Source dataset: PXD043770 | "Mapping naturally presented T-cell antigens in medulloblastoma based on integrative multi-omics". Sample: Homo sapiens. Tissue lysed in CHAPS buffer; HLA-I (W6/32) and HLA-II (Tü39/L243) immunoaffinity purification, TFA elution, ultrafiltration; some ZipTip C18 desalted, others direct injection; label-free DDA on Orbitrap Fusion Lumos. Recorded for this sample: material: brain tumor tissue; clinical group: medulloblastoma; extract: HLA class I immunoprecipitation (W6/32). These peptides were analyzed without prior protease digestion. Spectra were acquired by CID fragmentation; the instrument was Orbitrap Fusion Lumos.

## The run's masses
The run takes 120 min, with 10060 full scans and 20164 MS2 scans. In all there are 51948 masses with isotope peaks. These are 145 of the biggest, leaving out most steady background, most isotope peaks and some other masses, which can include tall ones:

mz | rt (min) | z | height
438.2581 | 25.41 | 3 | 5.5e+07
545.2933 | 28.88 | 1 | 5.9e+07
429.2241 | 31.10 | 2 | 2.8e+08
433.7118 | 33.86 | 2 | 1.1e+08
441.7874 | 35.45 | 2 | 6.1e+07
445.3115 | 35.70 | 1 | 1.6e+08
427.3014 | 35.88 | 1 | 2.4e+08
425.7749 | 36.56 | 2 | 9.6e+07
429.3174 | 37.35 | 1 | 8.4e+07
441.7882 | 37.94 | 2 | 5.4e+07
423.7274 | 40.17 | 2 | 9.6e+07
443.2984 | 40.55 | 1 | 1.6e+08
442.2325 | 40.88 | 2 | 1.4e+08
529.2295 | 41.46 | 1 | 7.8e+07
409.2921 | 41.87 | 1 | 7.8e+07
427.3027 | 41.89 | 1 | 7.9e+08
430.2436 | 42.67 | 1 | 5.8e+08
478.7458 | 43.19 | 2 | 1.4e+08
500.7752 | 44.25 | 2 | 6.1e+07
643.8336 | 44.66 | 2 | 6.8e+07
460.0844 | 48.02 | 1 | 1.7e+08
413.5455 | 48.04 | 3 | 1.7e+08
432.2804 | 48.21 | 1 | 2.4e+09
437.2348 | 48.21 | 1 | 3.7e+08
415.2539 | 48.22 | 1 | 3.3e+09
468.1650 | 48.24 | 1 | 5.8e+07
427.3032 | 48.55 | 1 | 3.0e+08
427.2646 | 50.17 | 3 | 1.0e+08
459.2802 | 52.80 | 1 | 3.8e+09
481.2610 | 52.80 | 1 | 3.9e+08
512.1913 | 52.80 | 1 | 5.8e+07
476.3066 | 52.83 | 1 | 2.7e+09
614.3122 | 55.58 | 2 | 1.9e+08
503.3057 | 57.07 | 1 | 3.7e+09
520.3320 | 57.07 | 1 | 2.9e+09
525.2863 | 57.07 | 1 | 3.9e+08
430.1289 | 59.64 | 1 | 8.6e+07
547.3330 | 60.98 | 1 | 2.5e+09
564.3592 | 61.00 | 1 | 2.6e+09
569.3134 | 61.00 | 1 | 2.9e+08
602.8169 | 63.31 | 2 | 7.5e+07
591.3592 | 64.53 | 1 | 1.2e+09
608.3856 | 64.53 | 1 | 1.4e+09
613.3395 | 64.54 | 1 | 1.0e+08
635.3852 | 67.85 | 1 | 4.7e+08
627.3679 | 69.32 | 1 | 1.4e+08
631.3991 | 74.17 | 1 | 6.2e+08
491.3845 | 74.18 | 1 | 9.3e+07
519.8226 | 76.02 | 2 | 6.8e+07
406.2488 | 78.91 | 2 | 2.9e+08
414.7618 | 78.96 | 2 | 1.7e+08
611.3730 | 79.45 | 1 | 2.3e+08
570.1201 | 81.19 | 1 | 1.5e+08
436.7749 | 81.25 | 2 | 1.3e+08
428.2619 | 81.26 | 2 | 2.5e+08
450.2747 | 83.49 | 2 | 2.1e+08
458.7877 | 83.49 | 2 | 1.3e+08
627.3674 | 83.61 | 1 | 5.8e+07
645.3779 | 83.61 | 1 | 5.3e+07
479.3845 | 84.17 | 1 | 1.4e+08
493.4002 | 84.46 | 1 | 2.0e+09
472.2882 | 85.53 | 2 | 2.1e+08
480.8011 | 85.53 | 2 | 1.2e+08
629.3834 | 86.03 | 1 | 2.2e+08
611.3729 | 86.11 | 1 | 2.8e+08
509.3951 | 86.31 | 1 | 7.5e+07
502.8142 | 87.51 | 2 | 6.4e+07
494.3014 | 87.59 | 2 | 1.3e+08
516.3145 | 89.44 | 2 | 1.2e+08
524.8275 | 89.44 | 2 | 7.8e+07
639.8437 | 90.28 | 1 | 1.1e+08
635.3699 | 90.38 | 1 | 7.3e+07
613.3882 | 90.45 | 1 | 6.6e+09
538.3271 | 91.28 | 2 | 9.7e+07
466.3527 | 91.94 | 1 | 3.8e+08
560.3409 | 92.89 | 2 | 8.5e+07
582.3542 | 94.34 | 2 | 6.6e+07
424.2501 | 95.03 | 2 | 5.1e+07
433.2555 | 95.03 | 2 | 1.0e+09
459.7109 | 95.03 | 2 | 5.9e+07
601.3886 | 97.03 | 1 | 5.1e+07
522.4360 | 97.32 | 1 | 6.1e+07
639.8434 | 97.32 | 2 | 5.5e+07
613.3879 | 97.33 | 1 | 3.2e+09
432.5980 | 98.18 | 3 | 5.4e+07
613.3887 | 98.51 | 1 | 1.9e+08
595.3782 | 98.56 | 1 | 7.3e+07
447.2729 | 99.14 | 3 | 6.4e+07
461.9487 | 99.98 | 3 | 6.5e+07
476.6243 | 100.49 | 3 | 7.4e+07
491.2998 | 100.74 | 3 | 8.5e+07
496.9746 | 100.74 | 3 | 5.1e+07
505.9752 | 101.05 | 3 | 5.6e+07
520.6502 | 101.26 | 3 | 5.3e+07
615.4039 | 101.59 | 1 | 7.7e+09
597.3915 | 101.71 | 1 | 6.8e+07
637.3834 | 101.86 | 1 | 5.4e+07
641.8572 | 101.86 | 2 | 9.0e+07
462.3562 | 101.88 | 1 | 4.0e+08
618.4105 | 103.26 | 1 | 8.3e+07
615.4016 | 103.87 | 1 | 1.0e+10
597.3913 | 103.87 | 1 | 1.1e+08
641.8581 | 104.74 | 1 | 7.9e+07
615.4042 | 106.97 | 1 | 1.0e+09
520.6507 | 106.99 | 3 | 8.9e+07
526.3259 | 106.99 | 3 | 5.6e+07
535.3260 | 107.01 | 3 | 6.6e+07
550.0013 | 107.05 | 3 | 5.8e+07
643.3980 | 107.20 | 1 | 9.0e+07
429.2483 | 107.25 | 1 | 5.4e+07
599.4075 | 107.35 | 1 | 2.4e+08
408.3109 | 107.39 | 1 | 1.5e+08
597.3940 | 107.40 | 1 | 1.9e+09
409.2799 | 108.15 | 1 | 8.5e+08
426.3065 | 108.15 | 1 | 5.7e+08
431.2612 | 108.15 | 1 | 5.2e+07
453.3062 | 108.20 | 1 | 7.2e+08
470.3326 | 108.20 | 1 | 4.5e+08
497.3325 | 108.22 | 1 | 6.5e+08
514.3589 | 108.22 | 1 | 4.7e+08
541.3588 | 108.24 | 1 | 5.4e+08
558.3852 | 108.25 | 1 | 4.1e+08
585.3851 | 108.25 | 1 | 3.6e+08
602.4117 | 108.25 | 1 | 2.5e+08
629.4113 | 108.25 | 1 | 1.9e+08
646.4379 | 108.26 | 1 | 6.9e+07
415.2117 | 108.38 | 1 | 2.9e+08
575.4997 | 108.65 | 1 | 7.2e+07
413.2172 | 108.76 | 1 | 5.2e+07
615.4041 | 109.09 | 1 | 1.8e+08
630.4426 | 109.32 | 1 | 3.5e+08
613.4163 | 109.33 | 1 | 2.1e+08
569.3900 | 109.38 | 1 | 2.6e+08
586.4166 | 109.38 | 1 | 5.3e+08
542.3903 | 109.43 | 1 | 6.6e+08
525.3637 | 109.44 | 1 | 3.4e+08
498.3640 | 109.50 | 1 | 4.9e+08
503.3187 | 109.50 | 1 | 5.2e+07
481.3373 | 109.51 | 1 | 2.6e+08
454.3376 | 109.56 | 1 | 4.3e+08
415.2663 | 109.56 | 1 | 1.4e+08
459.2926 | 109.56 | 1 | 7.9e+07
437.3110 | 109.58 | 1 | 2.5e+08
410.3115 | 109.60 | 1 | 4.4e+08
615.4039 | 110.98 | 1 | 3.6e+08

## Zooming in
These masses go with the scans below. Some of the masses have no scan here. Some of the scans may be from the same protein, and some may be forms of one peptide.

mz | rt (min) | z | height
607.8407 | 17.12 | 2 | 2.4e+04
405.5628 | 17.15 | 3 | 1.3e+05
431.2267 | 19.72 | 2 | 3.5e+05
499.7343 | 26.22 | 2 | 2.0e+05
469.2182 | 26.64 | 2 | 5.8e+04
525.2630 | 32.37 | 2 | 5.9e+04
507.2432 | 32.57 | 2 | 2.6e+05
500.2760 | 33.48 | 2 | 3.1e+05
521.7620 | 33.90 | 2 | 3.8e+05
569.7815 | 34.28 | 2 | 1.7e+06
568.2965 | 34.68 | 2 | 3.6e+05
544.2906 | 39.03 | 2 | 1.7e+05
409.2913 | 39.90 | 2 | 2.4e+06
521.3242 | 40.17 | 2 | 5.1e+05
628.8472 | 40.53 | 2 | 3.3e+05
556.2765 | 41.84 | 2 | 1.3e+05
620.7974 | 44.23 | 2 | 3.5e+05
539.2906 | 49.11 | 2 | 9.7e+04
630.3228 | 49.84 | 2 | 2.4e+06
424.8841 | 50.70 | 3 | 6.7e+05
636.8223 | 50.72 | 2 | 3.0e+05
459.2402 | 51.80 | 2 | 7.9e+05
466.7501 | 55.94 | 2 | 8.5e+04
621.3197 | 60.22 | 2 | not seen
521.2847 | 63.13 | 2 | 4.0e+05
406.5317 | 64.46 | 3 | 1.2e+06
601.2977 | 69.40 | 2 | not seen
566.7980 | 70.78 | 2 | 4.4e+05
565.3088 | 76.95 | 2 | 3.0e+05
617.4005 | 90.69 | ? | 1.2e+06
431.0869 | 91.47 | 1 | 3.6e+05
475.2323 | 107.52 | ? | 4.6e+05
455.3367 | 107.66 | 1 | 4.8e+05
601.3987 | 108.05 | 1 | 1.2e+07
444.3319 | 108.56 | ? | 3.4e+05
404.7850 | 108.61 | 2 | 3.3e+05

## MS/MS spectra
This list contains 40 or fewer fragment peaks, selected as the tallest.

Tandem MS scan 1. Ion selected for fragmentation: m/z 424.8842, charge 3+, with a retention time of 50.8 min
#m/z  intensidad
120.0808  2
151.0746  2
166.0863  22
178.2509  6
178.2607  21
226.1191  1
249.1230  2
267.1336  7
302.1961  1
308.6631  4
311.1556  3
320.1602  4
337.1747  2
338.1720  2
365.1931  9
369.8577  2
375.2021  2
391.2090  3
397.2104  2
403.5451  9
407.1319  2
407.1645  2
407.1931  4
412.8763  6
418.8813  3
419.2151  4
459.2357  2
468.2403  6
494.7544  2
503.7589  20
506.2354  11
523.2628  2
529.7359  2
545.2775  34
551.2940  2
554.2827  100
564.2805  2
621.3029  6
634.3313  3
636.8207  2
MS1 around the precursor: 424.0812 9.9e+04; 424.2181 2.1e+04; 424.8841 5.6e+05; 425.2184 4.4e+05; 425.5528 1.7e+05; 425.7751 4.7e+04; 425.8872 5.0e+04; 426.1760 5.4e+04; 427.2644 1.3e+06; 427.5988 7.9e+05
Peptide candidates:
1. RSFDKGPFATF	0.99
Fragment annotation: y1 = 166.0863; y2 = 267.1336; y3 = 338.1720; b3 = 391.2090; b4 = 506.2354; b5 = 634.3313; b8++ = 468.2403; b9++ = 503.7589; b10++ = 554.2827; y2-H2O = 249.1230; y3-H2O = 320.1602; y5-H2O = 564.2805; y6-H2O = 621.3029; y7-H2O++ = 375.2021; b5-H2O++ = 308.6631; b6-H2O++ = 337.1747; b8-H2O++ = 459.2357; b9-H2O++ = 494.7544; b10-H2O++ = 545.2775; parent-H2O+++ = 418.8813; parent++ = 636.8207; imm F = 120.0808; parent-H2O+++ isotope = 419.2151

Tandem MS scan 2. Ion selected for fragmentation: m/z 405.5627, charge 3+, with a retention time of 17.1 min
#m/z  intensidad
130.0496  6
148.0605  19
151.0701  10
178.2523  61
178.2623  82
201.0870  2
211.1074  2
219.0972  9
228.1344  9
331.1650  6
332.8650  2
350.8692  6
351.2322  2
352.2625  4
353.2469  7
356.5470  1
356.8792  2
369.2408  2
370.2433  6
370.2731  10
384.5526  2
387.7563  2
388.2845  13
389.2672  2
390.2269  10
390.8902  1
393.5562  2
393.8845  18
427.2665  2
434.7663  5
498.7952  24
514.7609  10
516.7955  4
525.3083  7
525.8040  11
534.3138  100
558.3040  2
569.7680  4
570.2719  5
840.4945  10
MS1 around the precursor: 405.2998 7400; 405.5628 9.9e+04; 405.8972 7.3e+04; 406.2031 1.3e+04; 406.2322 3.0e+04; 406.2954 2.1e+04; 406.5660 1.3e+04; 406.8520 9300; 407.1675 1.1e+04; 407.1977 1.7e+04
Peptide candidates:
1. VQKAKLAEQAE	0.98
Fragment annotation: y1 = 148.0605; y2 = 219.0972; y10++ = 558.3040; b2 = 228.1344; b4 = 427.2665; b7++ = 370.2433; b8++ = 434.7663; b9++ = 498.7952; b10++ = 534.3138; y1-H2O = 130.0496; y2-H2O = 201.0870; b2-NH3 = 211.1074; b10-H2O++ = 525.3083; b10-NH3++ = 525.8040

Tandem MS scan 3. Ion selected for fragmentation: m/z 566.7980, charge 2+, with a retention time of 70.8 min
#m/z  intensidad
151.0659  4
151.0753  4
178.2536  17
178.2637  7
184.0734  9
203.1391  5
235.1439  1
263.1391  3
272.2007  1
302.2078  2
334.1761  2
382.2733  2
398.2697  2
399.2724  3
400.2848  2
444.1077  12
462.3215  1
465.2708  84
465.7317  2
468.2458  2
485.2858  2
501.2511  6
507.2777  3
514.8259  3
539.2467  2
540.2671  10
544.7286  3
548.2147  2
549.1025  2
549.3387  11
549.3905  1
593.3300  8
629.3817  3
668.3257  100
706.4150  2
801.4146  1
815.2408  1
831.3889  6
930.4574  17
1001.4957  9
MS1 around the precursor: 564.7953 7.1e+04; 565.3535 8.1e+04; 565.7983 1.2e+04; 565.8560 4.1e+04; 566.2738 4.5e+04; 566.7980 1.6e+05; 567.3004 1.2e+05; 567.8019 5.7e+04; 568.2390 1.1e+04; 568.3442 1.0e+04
Peptide candidates:
1. AEPELQYVAL	0.99
Fragment annotation: y2 = 203.1391; y3 = 302.2078; y4 = 465.2708; y5 = 593.3300; y6 = 706.4150; b5 = 540.2671; b6 = 668.3257; b7 = 831.3889; b8 = 930.4574; b9 = 1001.4957; internal YV-CO = 235.1439; internal YV = 263.1391; internal YVA = 334.1761; internal PELQ = 468.2458

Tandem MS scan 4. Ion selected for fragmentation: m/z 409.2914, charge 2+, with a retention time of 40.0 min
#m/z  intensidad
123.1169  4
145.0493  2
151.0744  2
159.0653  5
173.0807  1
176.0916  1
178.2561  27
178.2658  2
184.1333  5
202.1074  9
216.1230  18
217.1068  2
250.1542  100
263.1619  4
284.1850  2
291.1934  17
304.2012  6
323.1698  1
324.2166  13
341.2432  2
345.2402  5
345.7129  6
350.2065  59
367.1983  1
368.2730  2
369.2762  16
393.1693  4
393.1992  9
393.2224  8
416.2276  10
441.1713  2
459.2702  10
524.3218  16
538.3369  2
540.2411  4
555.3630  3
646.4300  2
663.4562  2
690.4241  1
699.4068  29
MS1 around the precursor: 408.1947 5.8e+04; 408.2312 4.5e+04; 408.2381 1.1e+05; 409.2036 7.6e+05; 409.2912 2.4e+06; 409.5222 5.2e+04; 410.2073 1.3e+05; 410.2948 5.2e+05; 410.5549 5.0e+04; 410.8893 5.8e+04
Peptide candidates: not identified

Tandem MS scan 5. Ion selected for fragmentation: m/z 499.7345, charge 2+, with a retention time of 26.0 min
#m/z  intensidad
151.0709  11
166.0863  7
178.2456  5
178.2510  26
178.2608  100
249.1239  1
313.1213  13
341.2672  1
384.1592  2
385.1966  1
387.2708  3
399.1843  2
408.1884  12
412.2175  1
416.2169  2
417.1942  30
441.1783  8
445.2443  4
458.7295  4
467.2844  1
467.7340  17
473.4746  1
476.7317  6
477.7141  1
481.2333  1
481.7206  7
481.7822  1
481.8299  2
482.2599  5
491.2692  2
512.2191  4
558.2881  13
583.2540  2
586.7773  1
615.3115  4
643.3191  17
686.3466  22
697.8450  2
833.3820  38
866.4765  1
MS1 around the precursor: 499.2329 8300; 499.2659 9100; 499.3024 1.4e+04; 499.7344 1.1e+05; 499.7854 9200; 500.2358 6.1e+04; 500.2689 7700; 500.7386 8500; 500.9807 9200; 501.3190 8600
Peptide candidates:
1. KGTEAAGAM[Oxidation]F	0.99
Fragment annotation: y1 = 166.0863; y2 = 313.1213; y3 = 384.1592; y4 = 441.1783; y5 = 512.2191; y6 = 583.2540; b4 = 416.2169; b6 = 558.2881; b7 = 615.3115; b8 = 686.3466; b9 = 833.3820; b9++ = 417.1942; y2-CH4SO = 249.1239; b4-NH3 = 399.1843; b9-H2O++ = 408.1884; parent-CH4SO++ = 467.7340

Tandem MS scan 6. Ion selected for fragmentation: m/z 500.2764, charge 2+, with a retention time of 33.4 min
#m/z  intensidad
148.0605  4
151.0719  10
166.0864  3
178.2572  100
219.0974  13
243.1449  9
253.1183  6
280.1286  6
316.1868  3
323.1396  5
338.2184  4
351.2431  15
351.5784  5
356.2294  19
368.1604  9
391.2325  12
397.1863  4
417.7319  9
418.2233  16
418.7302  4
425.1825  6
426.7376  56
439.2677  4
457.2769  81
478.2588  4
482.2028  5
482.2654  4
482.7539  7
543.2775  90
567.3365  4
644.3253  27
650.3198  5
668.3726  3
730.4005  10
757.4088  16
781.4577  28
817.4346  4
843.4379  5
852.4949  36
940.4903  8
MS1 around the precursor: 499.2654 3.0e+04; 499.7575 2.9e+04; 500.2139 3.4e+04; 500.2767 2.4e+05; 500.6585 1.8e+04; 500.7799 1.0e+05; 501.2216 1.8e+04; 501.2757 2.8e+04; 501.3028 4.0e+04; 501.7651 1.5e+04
Peptide candidates:
1. NKITPNLAE	0.99
Fragment annotation: y1 = 148.0605; y2 = 219.0974; y5 = 543.2775; y6 = 644.3253; y7 = 757.4088; b2 = 243.1449; b3 = 356.2294; b4 = 457.2769; b6 = 668.3726; b7 = 781.4577; b7++ = 391.2325; b8 = 852.4949; b3-H2O = 338.2184; b4-H2O = 439.2677

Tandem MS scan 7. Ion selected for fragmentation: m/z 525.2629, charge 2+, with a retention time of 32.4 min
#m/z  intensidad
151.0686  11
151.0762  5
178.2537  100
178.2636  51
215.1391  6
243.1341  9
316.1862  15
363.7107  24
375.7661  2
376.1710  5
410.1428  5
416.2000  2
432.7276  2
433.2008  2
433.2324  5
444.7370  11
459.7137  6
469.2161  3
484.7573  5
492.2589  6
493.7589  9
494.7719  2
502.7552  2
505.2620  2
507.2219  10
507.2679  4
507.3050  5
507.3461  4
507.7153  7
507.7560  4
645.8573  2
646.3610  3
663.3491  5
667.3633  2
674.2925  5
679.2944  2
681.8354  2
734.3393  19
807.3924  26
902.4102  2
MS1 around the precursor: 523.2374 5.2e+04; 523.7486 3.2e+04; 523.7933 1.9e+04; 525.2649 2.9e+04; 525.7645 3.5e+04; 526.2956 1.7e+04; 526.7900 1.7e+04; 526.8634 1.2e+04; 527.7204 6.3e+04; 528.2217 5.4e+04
Peptide candidates:
1. LEKSM[Oxidation]EPSL	0.99
Fragment annotation: y3 = 316.1862; y6 = 679.2944; y7 = 807.3924; b2 = 243.1341; b6 = 734.3393; b7++ = 416.2000; b8++ = 459.7137; a2 = 215.1391

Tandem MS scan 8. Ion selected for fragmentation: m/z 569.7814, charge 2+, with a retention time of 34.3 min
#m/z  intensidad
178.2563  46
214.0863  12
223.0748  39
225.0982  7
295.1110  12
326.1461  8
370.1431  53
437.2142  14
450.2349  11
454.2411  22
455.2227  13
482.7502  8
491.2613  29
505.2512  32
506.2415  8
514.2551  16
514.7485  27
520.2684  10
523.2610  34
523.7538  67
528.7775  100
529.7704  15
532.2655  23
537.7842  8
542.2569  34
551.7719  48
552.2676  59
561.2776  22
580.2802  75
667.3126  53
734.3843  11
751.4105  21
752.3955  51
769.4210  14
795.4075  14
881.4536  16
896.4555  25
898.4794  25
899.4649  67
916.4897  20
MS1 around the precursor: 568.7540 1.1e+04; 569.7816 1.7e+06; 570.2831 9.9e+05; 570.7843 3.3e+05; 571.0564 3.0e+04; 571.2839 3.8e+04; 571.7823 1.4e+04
Peptide candidates:
1. QNTKSPLFM[Oxidation]G	0.99
Fragment annotation: y2 = 223.0748; y3 = 370.1431; y5 = 580.2802; y6 = 667.3126; y7 = 795.4075; y8 = 896.4555; b7 = 769.4210; b8 = 916.4897; b9++ = 532.2655; b2-H2O = 225.0982; b3-H2O = 326.1461; b4-H2O = 454.2411; b4-NH3 = 455.2227; b5-NH3 = 542.2569; b7-H2O = 751.4105; b7-NH3 = 752.3955; b8-H2O = 898.4794; b8-NH3 = 899.4649; b8-NH3++ = 450.2349; b9-H2O++ = 523.2610; b9-NH3++ = 523.7538; parent-CH4SO++ = 537.7842; internal FM[Oxidation] = 295.1110; internal PLFM[Oxidation] = 505.2512

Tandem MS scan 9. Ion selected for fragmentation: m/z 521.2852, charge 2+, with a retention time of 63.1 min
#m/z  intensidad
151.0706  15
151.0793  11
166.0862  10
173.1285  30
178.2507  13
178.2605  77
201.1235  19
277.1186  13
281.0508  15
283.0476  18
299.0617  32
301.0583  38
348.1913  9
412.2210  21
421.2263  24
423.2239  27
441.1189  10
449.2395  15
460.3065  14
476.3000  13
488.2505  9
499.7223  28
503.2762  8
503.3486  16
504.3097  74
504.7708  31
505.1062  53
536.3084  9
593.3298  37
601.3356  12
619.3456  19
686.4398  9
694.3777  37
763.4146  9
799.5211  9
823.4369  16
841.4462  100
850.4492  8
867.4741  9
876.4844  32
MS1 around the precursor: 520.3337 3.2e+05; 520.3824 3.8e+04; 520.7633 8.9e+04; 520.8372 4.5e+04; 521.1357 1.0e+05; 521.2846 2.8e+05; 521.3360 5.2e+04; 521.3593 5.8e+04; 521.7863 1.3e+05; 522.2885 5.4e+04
Peptide candidates:
1. SIFTGIKEF	0.99
Fragment annotation: y1 = 166.0862; y3 = 423.2239; y4 = 536.3084; y5 = 593.3298; y6 = 694.3777; y7 = 841.4462; y7++ = 421.2263; b2 = 201.1235; b3 = 348.1913; b4 = 449.2395; b6 = 619.3456; b8 = 876.4844; y2-H2O = 277.1186; y7-H2O = 823.4369; y7-H2O++ = 412.2210; b5-H2O = 488.2505; b6-H2O = 601.3356; a2 = 173.1285

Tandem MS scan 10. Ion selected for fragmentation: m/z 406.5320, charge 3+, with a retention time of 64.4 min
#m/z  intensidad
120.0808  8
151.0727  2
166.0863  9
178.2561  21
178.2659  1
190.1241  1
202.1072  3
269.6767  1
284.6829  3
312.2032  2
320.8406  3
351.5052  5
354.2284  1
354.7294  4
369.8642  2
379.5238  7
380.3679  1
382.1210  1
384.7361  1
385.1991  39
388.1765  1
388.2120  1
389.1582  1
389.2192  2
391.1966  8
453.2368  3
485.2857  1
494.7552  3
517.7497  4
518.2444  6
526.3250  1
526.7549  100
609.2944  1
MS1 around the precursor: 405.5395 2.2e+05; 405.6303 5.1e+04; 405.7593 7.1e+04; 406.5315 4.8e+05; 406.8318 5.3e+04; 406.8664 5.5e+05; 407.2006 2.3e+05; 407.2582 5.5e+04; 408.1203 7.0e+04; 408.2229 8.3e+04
Peptide candidates:
1. KTFPFHFM[Oxidation]F	0.45
2. something else	0.55
Fragment annotation: y1 = 166.0863; b7++ = 453.2368; b8++ = 526.7549; b8-H2O++ = 517.7497; b8-NH3++ = 518.2444; parent-CH4SO+++ = 385.1991; parent++ = 609.2944; imm F = 120.0808

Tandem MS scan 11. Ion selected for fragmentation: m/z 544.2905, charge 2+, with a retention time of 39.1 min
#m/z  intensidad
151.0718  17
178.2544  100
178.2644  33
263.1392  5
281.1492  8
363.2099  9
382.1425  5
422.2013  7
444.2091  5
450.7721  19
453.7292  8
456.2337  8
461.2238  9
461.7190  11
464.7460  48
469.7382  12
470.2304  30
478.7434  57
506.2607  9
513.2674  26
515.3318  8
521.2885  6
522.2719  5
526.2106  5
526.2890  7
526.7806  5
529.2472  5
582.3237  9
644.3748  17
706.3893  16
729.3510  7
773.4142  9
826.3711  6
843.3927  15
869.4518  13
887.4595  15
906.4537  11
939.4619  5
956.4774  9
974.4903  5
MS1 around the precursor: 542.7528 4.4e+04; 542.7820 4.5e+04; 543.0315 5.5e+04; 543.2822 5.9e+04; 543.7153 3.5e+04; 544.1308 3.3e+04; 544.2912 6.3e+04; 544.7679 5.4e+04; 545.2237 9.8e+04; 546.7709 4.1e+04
Peptide candidates:
1. LSNEERNLL	0.99
Fragment annotation: y4 = 515.3318; y5 = 644.3748; y6 = 773.4142; y7 = 887.4595; y8 = 974.4903; b4 = 444.2091; b6 = 729.3510; b7 = 843.3927; b7++ = 422.2013; b8 = 956.4774; b8++ = 478.7434; y7-H2O = 869.4518; b7-NH3 = 826.3711; b8-NH3 = 939.4619; b8-H2O++ = 469.7382; b8-NH3++ = 470.2304

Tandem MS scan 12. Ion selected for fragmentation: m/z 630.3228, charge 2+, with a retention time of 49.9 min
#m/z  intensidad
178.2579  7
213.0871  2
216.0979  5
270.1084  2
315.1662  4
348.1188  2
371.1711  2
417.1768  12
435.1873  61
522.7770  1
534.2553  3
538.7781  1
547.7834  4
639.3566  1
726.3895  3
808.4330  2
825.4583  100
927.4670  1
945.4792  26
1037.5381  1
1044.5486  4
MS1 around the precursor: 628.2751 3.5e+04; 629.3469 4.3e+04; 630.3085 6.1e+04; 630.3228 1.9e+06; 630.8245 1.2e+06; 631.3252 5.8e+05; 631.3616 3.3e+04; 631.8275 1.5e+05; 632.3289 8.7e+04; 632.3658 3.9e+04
Peptide candidates:
1. TNVPRASVPDGF	0.99
Fragment annotation: y4 = 435.1873; y5 = 534.2553; y9 = 945.4792; y10 = 1044.5486; y10++ = 522.7770; b2 = 216.0979; b3 = 315.1662; b6 = 639.3566; b7 = 726.3895; b8 = 825.4583; b10 = 1037.5381; b11++ = 547.7834; y4-H2O = 417.1768; y9-H2O = 927.4670; b8-NH3 = 808.4330; b11-H2O++ = 538.7781; internal PD = 213.0871; internal PDG = 270.1084

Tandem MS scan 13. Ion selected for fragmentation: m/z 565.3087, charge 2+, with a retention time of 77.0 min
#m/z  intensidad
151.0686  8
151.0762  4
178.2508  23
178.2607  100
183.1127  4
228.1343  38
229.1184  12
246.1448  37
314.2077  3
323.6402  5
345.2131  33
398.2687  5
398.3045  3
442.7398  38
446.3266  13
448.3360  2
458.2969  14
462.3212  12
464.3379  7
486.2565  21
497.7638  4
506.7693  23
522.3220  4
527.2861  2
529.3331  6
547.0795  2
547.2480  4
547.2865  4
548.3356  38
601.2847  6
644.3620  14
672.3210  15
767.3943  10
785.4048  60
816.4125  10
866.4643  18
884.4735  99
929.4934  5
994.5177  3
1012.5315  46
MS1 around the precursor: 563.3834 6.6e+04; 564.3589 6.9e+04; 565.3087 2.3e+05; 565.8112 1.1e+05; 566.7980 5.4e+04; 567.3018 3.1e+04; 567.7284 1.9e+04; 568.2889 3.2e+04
Peptide candidates:
1. SLLGDDALVQV	0.99
Fragment annotation: y2 = 246.1448; y3 = 345.2131; y4 = 458.2969; y5 = 529.3331; y6 = 644.3620; y8 = 816.4125; y9 = 929.4934; b3 = 314.2077; b5 = 486.2565; b6 = 601.2847; b7 = 672.3210; b8 = 785.4048; b9 = 884.4735; b10 = 1012.5315; y2-H2O = 228.1343; y2-NH3 = 229.1184; b2-H2O = 183.1127; b8-H2O = 767.3943; b9-H2O = 866.4643; b10-H2O = 994.5177

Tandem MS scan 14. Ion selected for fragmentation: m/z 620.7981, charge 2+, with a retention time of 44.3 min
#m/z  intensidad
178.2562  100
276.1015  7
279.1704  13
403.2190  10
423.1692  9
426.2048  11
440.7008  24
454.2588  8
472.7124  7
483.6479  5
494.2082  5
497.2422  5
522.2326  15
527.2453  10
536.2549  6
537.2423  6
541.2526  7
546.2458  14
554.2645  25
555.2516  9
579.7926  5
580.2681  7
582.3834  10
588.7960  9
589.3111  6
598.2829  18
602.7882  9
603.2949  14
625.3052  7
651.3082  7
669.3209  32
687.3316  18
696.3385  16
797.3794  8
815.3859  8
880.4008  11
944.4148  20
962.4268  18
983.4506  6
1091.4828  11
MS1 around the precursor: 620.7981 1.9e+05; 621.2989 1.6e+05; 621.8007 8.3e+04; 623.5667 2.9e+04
Peptide candidates:
1. EKGTEAAGAM[Oxidation]FL	0.99
Fragment annotation: y2 = 279.1704; y3 = 426.2048; y4 = 497.2422; y5 = 554.2645; y6 = 625.3052; y7 = 696.3385; y10 = 983.4506; b7 = 687.3316; b9 = 815.3859; b10 = 962.4268; b11++ = 555.2516; b5-H2O = 527.2453; b6-H2O = 598.2829; b7-H2O = 669.3209; b9-H2O = 797.3794; b10-H2O = 944.4148; b10-H2O++ = 472.7124; b11-H2O = 1091.4828; b11-H2O++ = 546.2458; parent-CH4SO++ = 588.7960; internal GAM[Oxidation] = 276.1015; internal GAM[Oxidation]F = 423.1692

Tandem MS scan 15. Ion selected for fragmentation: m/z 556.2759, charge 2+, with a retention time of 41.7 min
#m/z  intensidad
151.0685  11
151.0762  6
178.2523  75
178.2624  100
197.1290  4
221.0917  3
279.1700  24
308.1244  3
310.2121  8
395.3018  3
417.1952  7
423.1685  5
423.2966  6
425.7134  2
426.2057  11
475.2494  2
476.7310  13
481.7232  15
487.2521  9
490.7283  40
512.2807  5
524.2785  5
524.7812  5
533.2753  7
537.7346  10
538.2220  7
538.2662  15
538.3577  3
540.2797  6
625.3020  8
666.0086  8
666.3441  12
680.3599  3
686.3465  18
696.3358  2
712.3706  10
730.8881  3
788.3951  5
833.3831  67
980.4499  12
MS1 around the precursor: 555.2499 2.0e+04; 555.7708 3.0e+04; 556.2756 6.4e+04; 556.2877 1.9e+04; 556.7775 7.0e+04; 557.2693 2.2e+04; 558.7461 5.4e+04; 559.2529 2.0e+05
Compared with scan 5, the neutral mass is about 113.08 Da heavier. Shared peaks include scan 5's b8, b9 and b9++. Moved by the same mass: scan 5's y1 to 279.1700 (y2 here), y2 to 426.2057 (y3 here), y5 to 625.3020 (y6 here), y6 to 696.3358 (y7 here).
Peptide candidates:
1. KGTEAAGAM[Oxidation]FL	0.99
Fragment annotation: y2 = 279.1700; y3 = 426.2057; y6 = 625.3020; y7 = 696.3358; b5 = 487.2521; b8 = 686.3465; b9 = 833.3831; b9++ = 417.1952; b10 = 980.4499; b10++ = 490.7283; b6-H2O = 540.2797; b10-H2O++ = 481.7232; parent-CH4SO++ = 524.2785; internal GAM[Oxidation]F = 423.1685; parent-CH4SO++ isotope = 524.7812

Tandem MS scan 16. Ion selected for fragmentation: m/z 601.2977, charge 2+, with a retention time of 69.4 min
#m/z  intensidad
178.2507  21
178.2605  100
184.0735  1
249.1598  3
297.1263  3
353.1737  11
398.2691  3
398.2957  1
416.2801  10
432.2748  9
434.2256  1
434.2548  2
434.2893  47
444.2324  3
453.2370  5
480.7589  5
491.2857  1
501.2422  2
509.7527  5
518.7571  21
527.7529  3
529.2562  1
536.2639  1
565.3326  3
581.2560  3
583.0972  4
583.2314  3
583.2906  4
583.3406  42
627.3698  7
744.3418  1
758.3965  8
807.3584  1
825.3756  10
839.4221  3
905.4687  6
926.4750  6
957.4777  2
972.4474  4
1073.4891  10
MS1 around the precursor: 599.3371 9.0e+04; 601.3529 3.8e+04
Peptide candidates:
1. KTFPFHFMF	0.99
Fragment annotation: y2 = 297.1263; y4 = 581.2560; y6 = 825.3756; y7 = 972.4474; y8 = 1073.4891; b6 = 758.3965; b7 = 905.4687; b7++ = 453.2370; b8++ = 518.7571; b7-H2O++ = 444.2324; b8-H2O++ = 509.7527; internal FPFH = 529.2562

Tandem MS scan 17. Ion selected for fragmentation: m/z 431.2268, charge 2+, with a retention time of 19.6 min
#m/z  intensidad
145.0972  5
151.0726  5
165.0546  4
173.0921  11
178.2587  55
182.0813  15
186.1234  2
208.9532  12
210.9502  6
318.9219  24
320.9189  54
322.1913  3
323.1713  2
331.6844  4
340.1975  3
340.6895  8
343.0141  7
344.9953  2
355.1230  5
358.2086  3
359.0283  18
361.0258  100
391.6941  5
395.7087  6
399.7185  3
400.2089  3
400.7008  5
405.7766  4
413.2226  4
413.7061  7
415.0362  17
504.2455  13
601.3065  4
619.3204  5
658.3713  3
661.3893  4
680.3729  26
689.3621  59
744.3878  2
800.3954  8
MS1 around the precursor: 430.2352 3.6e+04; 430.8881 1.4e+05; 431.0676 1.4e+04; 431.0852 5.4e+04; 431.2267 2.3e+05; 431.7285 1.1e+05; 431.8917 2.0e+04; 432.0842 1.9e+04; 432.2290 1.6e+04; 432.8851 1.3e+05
Peptide candidates:
1. ATGKPPQY	0.75
2. something else	0.25
Fragment annotation: y1 = 182.0813; y4 = 504.2455; y6 = 689.3621; y7++ = 395.7087; b2 = 173.0921; b4 = 358.2086; b7 = 680.3729; b7++ = 340.6895; b4-H2O = 340.1975; b7-H2O++ = 331.6844; a2 = 145.0972; internal PPQ = 323.1713

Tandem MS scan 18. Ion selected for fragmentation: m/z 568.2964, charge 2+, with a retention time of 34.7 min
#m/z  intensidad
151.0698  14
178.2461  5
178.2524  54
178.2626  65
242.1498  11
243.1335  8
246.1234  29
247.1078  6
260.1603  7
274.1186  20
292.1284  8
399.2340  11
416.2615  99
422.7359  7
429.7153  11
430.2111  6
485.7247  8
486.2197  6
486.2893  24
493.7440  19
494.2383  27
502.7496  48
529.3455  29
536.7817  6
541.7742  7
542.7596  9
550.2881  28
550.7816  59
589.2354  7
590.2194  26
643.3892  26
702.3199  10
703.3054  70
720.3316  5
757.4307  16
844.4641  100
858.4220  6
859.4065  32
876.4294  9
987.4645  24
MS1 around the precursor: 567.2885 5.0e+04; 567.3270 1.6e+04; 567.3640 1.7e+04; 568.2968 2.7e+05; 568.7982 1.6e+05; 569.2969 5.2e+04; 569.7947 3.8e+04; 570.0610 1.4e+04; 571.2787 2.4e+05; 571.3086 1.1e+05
Peptide candidates:
1. QYSNNIRQL	0.99
Fragment annotation: y2 = 260.1603; y3 = 416.2615; y4 = 529.3455; y5 = 643.3892; y6 = 757.4307; y7 = 844.4641; y7++ = 422.7359; b2 = 292.1284; b6 = 720.3316; b7 = 876.4294; b8++ = 502.7496; y2-H2O = 242.1498; y2-NH3 = 243.1335; y3-NH3 = 399.2340; b2-H2O = 274.1186; b5-H2O = 589.2354; b5-NH3 = 590.2194; b6-H2O = 702.3199; b6-NH3 = 703.3054; b7-H2O = 858.4220; b7-NH3 = 859.4065; b7-H2O++ = 429.7153; b7-NH3++ = 430.2111; b8-NH3 = 987.4645; b8-H2O++ = 493.7440; b8-NH3++ = 494.2383

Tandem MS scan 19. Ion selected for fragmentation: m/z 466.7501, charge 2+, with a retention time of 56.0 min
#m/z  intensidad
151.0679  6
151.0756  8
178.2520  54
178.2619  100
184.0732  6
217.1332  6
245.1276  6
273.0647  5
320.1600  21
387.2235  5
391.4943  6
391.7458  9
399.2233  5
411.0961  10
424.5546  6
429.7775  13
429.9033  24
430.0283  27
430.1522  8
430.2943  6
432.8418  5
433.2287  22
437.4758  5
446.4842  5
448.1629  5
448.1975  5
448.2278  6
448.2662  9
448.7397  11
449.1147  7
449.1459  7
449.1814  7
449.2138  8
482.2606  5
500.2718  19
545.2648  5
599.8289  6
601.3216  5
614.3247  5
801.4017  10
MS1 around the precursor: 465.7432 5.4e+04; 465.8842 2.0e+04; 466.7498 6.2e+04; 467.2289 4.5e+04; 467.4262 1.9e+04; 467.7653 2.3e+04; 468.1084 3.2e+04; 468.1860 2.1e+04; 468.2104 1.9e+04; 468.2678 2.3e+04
Peptide candidates:
1. VDIATTEAL	0.85
2. something else	0.15
Fragment annotation: y4 = 433.2287; b4 = 399.2233; b5 = 500.2718; b6 = 601.3216; b8 = 801.4017; b5-H2O = 482.2606

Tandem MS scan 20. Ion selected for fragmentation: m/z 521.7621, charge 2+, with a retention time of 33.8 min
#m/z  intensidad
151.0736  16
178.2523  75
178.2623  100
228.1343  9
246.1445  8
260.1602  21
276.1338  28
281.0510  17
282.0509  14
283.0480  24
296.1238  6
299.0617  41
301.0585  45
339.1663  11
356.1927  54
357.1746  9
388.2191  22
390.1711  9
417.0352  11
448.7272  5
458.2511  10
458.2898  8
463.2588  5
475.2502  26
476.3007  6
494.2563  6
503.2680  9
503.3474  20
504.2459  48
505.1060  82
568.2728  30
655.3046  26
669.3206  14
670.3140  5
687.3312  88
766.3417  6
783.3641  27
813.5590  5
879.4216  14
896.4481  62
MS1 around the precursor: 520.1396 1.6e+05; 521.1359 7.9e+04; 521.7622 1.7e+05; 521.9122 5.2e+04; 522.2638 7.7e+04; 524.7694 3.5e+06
Peptide candidates:
1. LNQPDSQLQ	0.99
Fragment annotation: y2 = 260.1602; y3 = 388.2191; y4 = 475.2502; y6 = 687.3312; b2 = 228.1343; b3 = 356.1927; b5 = 568.2728; b6 = 655.3046; b7 = 783.3641; b8 = 896.4481; y6-H2O = 669.3206; b3-NH3 = 339.1663; b7-NH3 = 766.3417; b8-NH3 = 879.4216

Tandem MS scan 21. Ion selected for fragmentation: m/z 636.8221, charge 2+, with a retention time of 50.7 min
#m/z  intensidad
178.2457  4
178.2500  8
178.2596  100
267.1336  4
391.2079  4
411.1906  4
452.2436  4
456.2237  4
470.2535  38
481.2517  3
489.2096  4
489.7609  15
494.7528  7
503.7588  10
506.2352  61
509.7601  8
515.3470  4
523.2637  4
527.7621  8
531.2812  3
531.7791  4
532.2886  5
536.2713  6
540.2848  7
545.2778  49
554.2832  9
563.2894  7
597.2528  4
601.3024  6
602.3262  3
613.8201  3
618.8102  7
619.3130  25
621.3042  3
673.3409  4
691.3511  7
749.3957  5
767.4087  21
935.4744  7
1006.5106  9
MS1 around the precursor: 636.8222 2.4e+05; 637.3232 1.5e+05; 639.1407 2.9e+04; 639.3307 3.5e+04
The same neutral mass as scan 1, at another charge and at about the same time. Recurring here: that scan's b3, b4, b9++, b10++ and y2.
Peptide candidates:
1. RSFDKGPFATF	0.99
Fragment annotation: y2 = 267.1336; y7 = 767.4087; b3 = 391.2079; b4 = 506.2352; b6 = 691.3511; b8 = 935.4744; b9 = 1006.5106; b9++ = 503.7588; b10++ = 554.2832; y6-H2O = 621.3042; y7-H2O = 749.3957; b4-NH3 = 489.2096; b6-H2O = 673.3409; b9-H2O++ = 494.7528; b10-H2O++ = 545.2778

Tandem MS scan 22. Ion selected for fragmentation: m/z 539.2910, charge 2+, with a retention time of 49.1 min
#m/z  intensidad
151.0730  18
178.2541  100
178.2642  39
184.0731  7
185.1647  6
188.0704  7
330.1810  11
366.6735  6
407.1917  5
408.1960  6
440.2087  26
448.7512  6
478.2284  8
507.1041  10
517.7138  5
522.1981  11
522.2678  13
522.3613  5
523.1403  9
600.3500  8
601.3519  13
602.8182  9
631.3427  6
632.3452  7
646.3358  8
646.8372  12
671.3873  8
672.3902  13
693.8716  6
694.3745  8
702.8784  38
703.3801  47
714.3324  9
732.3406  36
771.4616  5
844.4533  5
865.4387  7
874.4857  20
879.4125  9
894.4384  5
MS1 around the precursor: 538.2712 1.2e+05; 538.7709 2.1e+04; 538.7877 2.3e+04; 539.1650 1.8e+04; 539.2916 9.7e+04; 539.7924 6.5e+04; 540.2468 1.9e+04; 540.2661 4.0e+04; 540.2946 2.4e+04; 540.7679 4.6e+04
Peptide candidates:
1. GSYVAPKAVW	0.90
Fragment annotation: y5 = 600.3500; y6 = 671.3873; b4 = 407.1917; b5 = 478.2284; b7 = 703.3801

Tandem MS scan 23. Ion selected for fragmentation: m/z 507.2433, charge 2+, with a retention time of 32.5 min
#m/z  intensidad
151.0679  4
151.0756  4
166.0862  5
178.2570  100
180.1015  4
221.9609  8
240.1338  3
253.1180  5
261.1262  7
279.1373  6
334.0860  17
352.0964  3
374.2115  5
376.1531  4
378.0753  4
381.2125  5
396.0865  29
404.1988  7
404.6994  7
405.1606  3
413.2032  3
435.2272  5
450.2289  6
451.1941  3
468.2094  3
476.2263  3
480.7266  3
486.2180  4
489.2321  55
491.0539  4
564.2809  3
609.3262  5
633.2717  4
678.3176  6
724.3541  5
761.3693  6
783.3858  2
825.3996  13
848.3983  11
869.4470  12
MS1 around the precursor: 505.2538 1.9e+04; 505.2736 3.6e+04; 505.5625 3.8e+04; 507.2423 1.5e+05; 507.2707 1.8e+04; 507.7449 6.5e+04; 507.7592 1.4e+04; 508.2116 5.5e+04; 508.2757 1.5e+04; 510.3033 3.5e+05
Peptide candidates:
1. STTDVEKSF	0.99
Fragment annotation: y1 = 166.0862; y2 = 253.1180; y3 = 381.2125; y5 = 609.3262; y6 = 724.3541; y7 = 825.3996; y7++ = 413.2032; b4 = 405.1606; b6 = 633.2717; b7 = 761.3693; b8 = 848.3983; y7-H2O++ = 404.1988; b5-H2O = 486.2180; y7-H2O++ isotope = 404.6994

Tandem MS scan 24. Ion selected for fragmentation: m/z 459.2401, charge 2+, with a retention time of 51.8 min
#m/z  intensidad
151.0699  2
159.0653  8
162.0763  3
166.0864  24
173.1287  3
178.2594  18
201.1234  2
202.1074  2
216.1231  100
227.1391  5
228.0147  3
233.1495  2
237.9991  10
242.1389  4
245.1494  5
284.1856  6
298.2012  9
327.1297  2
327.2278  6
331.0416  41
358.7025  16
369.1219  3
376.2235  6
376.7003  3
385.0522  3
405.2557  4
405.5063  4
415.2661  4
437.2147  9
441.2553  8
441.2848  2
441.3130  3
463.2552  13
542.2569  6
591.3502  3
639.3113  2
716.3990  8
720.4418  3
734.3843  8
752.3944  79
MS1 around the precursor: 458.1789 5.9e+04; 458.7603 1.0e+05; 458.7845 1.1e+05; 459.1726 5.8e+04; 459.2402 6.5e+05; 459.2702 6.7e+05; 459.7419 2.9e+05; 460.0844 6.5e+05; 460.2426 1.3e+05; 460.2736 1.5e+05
Peptide candidates:
1. [Gln->pyro-Glu]-QNTKSPLF	0.99
Fragment annotation: y1 = 166.0864; y3 = 376.2235; y4 = 463.2552; y5 = 591.3502; b3 = 327.1297; b5 = 542.2569; b6 = 639.3113; b7 = 752.3944; b7++ = 376.7003; b4-H2O = 437.2147; b7-H2O = 734.3843

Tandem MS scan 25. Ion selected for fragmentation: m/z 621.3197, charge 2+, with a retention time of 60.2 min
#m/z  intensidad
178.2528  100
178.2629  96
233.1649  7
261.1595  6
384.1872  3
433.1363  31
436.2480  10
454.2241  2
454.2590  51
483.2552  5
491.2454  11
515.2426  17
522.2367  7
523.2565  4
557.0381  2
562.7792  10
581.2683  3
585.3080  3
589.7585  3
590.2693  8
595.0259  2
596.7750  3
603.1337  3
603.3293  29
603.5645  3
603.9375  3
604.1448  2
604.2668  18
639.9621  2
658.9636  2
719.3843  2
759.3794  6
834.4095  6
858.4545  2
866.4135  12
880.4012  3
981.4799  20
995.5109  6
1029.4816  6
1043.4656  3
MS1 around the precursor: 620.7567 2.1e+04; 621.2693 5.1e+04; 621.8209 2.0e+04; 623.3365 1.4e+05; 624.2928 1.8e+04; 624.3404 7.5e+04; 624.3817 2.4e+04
Peptide candidates:
1. FIFDVHVHEV	0.99
Fragment annotation: y3 = 384.1872; y4 = 483.2552; y6 = 719.3843; y7 = 834.4095; y8 = 981.4799; y8++ = 491.2454; b2 = 261.1595; b4 = 523.2565; b6 = 759.3794; b7 = 858.4545; b8 = 995.5109; b9++ = 562.7792; a2 = 233.1649

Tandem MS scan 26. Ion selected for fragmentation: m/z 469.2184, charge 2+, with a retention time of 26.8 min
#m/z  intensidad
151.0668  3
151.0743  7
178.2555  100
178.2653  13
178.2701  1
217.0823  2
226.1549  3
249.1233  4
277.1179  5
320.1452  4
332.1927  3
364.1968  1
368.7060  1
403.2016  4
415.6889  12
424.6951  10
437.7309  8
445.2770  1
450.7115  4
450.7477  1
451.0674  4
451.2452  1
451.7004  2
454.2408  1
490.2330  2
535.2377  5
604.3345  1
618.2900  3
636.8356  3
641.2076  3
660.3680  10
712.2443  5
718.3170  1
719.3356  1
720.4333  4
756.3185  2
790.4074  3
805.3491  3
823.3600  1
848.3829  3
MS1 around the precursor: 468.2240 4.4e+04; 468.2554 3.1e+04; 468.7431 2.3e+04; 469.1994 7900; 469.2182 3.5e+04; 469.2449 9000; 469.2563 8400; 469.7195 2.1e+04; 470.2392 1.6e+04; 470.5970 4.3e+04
Peptide candidates:
1. AM[Oxidation]LASQTEA	0.90
Fragment annotation: y3 = 320.1452; y5 = 535.2377; b4 = 403.2016; b5 = 490.2330; b6 = 618.2900; b7 = 719.3356; b8 = 848.3829

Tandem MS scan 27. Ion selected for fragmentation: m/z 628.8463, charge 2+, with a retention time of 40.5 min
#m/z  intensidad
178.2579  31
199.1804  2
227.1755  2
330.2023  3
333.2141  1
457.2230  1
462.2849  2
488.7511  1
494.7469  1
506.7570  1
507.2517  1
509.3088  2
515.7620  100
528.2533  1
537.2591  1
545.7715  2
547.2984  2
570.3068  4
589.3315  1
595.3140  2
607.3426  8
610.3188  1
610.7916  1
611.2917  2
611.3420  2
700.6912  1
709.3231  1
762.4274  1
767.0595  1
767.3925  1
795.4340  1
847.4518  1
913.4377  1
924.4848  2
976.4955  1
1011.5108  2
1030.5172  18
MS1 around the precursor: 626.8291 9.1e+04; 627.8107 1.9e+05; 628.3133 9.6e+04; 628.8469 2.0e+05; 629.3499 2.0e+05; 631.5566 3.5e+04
Peptide candidates:
1. LIPNASQAESKV	0.99
Fragment annotation: y3 = 333.2141; y10 = 1030.5172; y10++ = 515.7620; b2 = 227.1755; b5 = 509.3088; b8 = 795.4340; b9 = 924.4848; b10 = 1011.5108; b11++ = 570.3068; y10-H2O++ = 506.7570; y10-NH3++ = 507.2517; a2 = 199.1804

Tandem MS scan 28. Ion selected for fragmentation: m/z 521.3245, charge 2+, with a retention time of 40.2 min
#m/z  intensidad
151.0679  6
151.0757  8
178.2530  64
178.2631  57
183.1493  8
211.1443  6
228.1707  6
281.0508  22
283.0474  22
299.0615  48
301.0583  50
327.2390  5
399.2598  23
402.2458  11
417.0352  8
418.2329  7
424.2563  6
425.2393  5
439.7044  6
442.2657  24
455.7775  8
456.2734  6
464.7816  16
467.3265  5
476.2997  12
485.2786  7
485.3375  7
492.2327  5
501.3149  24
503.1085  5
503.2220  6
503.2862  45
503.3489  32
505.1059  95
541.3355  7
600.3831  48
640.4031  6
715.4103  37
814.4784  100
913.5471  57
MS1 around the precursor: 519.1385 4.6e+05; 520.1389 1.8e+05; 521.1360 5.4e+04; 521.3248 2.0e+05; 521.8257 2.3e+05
Peptide candidates:
1. KVVDVVRNL	0.99
Fragment annotation: y3 = 402.2458; y4 = 501.3149; y5 = 600.3831; y6 = 715.4103; y7 = 814.4784; y8 = 913.5471; b2 = 228.1707; b3 = 327.2390; b4 = 442.2657; b5 = 541.3355; b6 = 640.4031; b8++ = 455.7775; b2-NH3 = 211.1443; b4-H2O = 424.2563; b4-NH3 = 425.2393

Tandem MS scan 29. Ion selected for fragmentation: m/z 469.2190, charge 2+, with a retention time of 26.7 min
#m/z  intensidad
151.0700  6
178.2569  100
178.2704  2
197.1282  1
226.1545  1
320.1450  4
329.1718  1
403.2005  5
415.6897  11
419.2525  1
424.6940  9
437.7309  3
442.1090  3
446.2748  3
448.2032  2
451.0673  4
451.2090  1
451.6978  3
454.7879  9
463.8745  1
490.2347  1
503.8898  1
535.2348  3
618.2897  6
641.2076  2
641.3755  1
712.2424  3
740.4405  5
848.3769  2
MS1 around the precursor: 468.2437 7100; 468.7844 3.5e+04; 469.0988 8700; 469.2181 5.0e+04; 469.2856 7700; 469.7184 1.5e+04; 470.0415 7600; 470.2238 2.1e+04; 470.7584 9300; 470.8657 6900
Same precursor as scan 26 and at about the same time. Recurring here: that scan's b4, b5, b6, b8, y3 and y5.
Peptide candidates:
1. AM[Oxidation]LASQTEA	0.90
Fragment annotation: y3 = 320.1450; y4 = 448.2032; y5 = 535.2348; b4 = 403.2005; b5 = 490.2347; b6 = 618.2897; b8 = 848.3769

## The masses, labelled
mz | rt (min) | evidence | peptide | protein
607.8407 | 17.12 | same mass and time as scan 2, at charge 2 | VQKAKLAEQAE | YWHAZ (or a close relative)
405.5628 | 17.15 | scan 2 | VQKAKLAEQAE | YWHAZ (or a close relative)
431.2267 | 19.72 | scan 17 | ATGKPPQY (uncertain) | MIF, if the peptide is right
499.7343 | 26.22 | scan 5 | KGTEAAGAM[Oxidation]F | SERPINA1
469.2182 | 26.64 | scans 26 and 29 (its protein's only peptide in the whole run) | AM[Oxidation]LASQTEA | MLN (rests on one peptide)
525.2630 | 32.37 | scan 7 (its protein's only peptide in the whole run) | LEKSM[Oxidation]EPSL | NCKAP1L (rests on one peptide)
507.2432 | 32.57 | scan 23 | STTDVEKSF | PDCD4
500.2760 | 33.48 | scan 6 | NKITPNLAE | SERPINA1
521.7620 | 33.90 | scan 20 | LNQPDSQLQ | SERPINA1
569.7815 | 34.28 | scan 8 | QNTKSPLFM[Oxidation]G | SERPINA1
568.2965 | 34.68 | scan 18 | QYSNNIRQL | UBA1
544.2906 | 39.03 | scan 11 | LSNEERNLL | YWHAZ (or a close relative)
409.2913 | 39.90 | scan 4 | unknown | -
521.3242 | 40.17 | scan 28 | KVVDVVRNL | MX1
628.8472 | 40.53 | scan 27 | LIPNASQAESKV | YWHAZ
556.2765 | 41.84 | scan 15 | KGTEAAGAM[Oxidation]FL | SERPINA1
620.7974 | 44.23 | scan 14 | EKGTEAAGAM[Oxidation]FL | SERPINA1
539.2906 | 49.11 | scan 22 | GSYVAPKAVW | AP1B1
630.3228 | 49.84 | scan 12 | TNVPRASVPDGF | MIF
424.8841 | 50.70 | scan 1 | RSFDKGPFATF | WDR82
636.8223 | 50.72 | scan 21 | RSFDKGPFATF | WDR82
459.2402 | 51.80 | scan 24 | [Gln->pyro-Glu]-QNTKSPLF | SERPINA1
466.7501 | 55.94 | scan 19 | VDIATTEAL | MX1 (or a close relative)
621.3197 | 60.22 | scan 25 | FIFDVHVHEV | PLXNB2
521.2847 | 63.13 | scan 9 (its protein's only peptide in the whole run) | SIFTGIKEF | CTNNAL1 (rests on one peptide)
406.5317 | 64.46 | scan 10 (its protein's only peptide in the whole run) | KTFPFHFM[Oxidation]F (only a guess) | GUCY1A1, if the peptide is right (rests on one peptide)
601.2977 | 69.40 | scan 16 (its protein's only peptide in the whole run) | KTFPFHFMF | GUCY1A1 (rests on one peptide)
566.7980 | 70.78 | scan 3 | AEPELQYVAL | AP1B1
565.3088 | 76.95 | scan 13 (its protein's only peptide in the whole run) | SLLGDDALVQV | SF3B3 (rests on one peptide)
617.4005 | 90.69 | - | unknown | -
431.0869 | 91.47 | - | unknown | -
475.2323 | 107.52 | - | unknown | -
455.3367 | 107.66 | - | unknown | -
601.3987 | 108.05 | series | likely a PEG-type polymer or detergent, in a series 44.026 Da apart in neutral mass | -
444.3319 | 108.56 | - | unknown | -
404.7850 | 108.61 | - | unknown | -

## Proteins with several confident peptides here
- Scans 2, 11 and 27: 3 peptides of 14-3-3 protein zeta/delta (YWHAZ, P63104). These scans cover residues 7-17, 36-44 and 105-116 of its 245 residues. 2 of the peptides could also come from a close relative.
- Scans 3 and 22: 2 peptides of AP-1 complex subunit beta-1 (AP1B1, Q10567). These scans cover residues 294-303 and 714-723 of its 949 residues.
- Scans 5, 6, 8, 14, 15, 20 and 24: 7 peptides of Alpha-1-antitrypsin (SERPINA1, P01009). These scans cover residues 48-56, 127-135, 366-377 and 401-410 of its 418 residues.
- Scans 19 and 28: 2 peptides of Interferon-induced GTP-binding protein Mx1 (MX1, P20591). These scans cover residues 221-229 and 259-267 of its 662 residues. 1 of the peptides could also come from a close relative.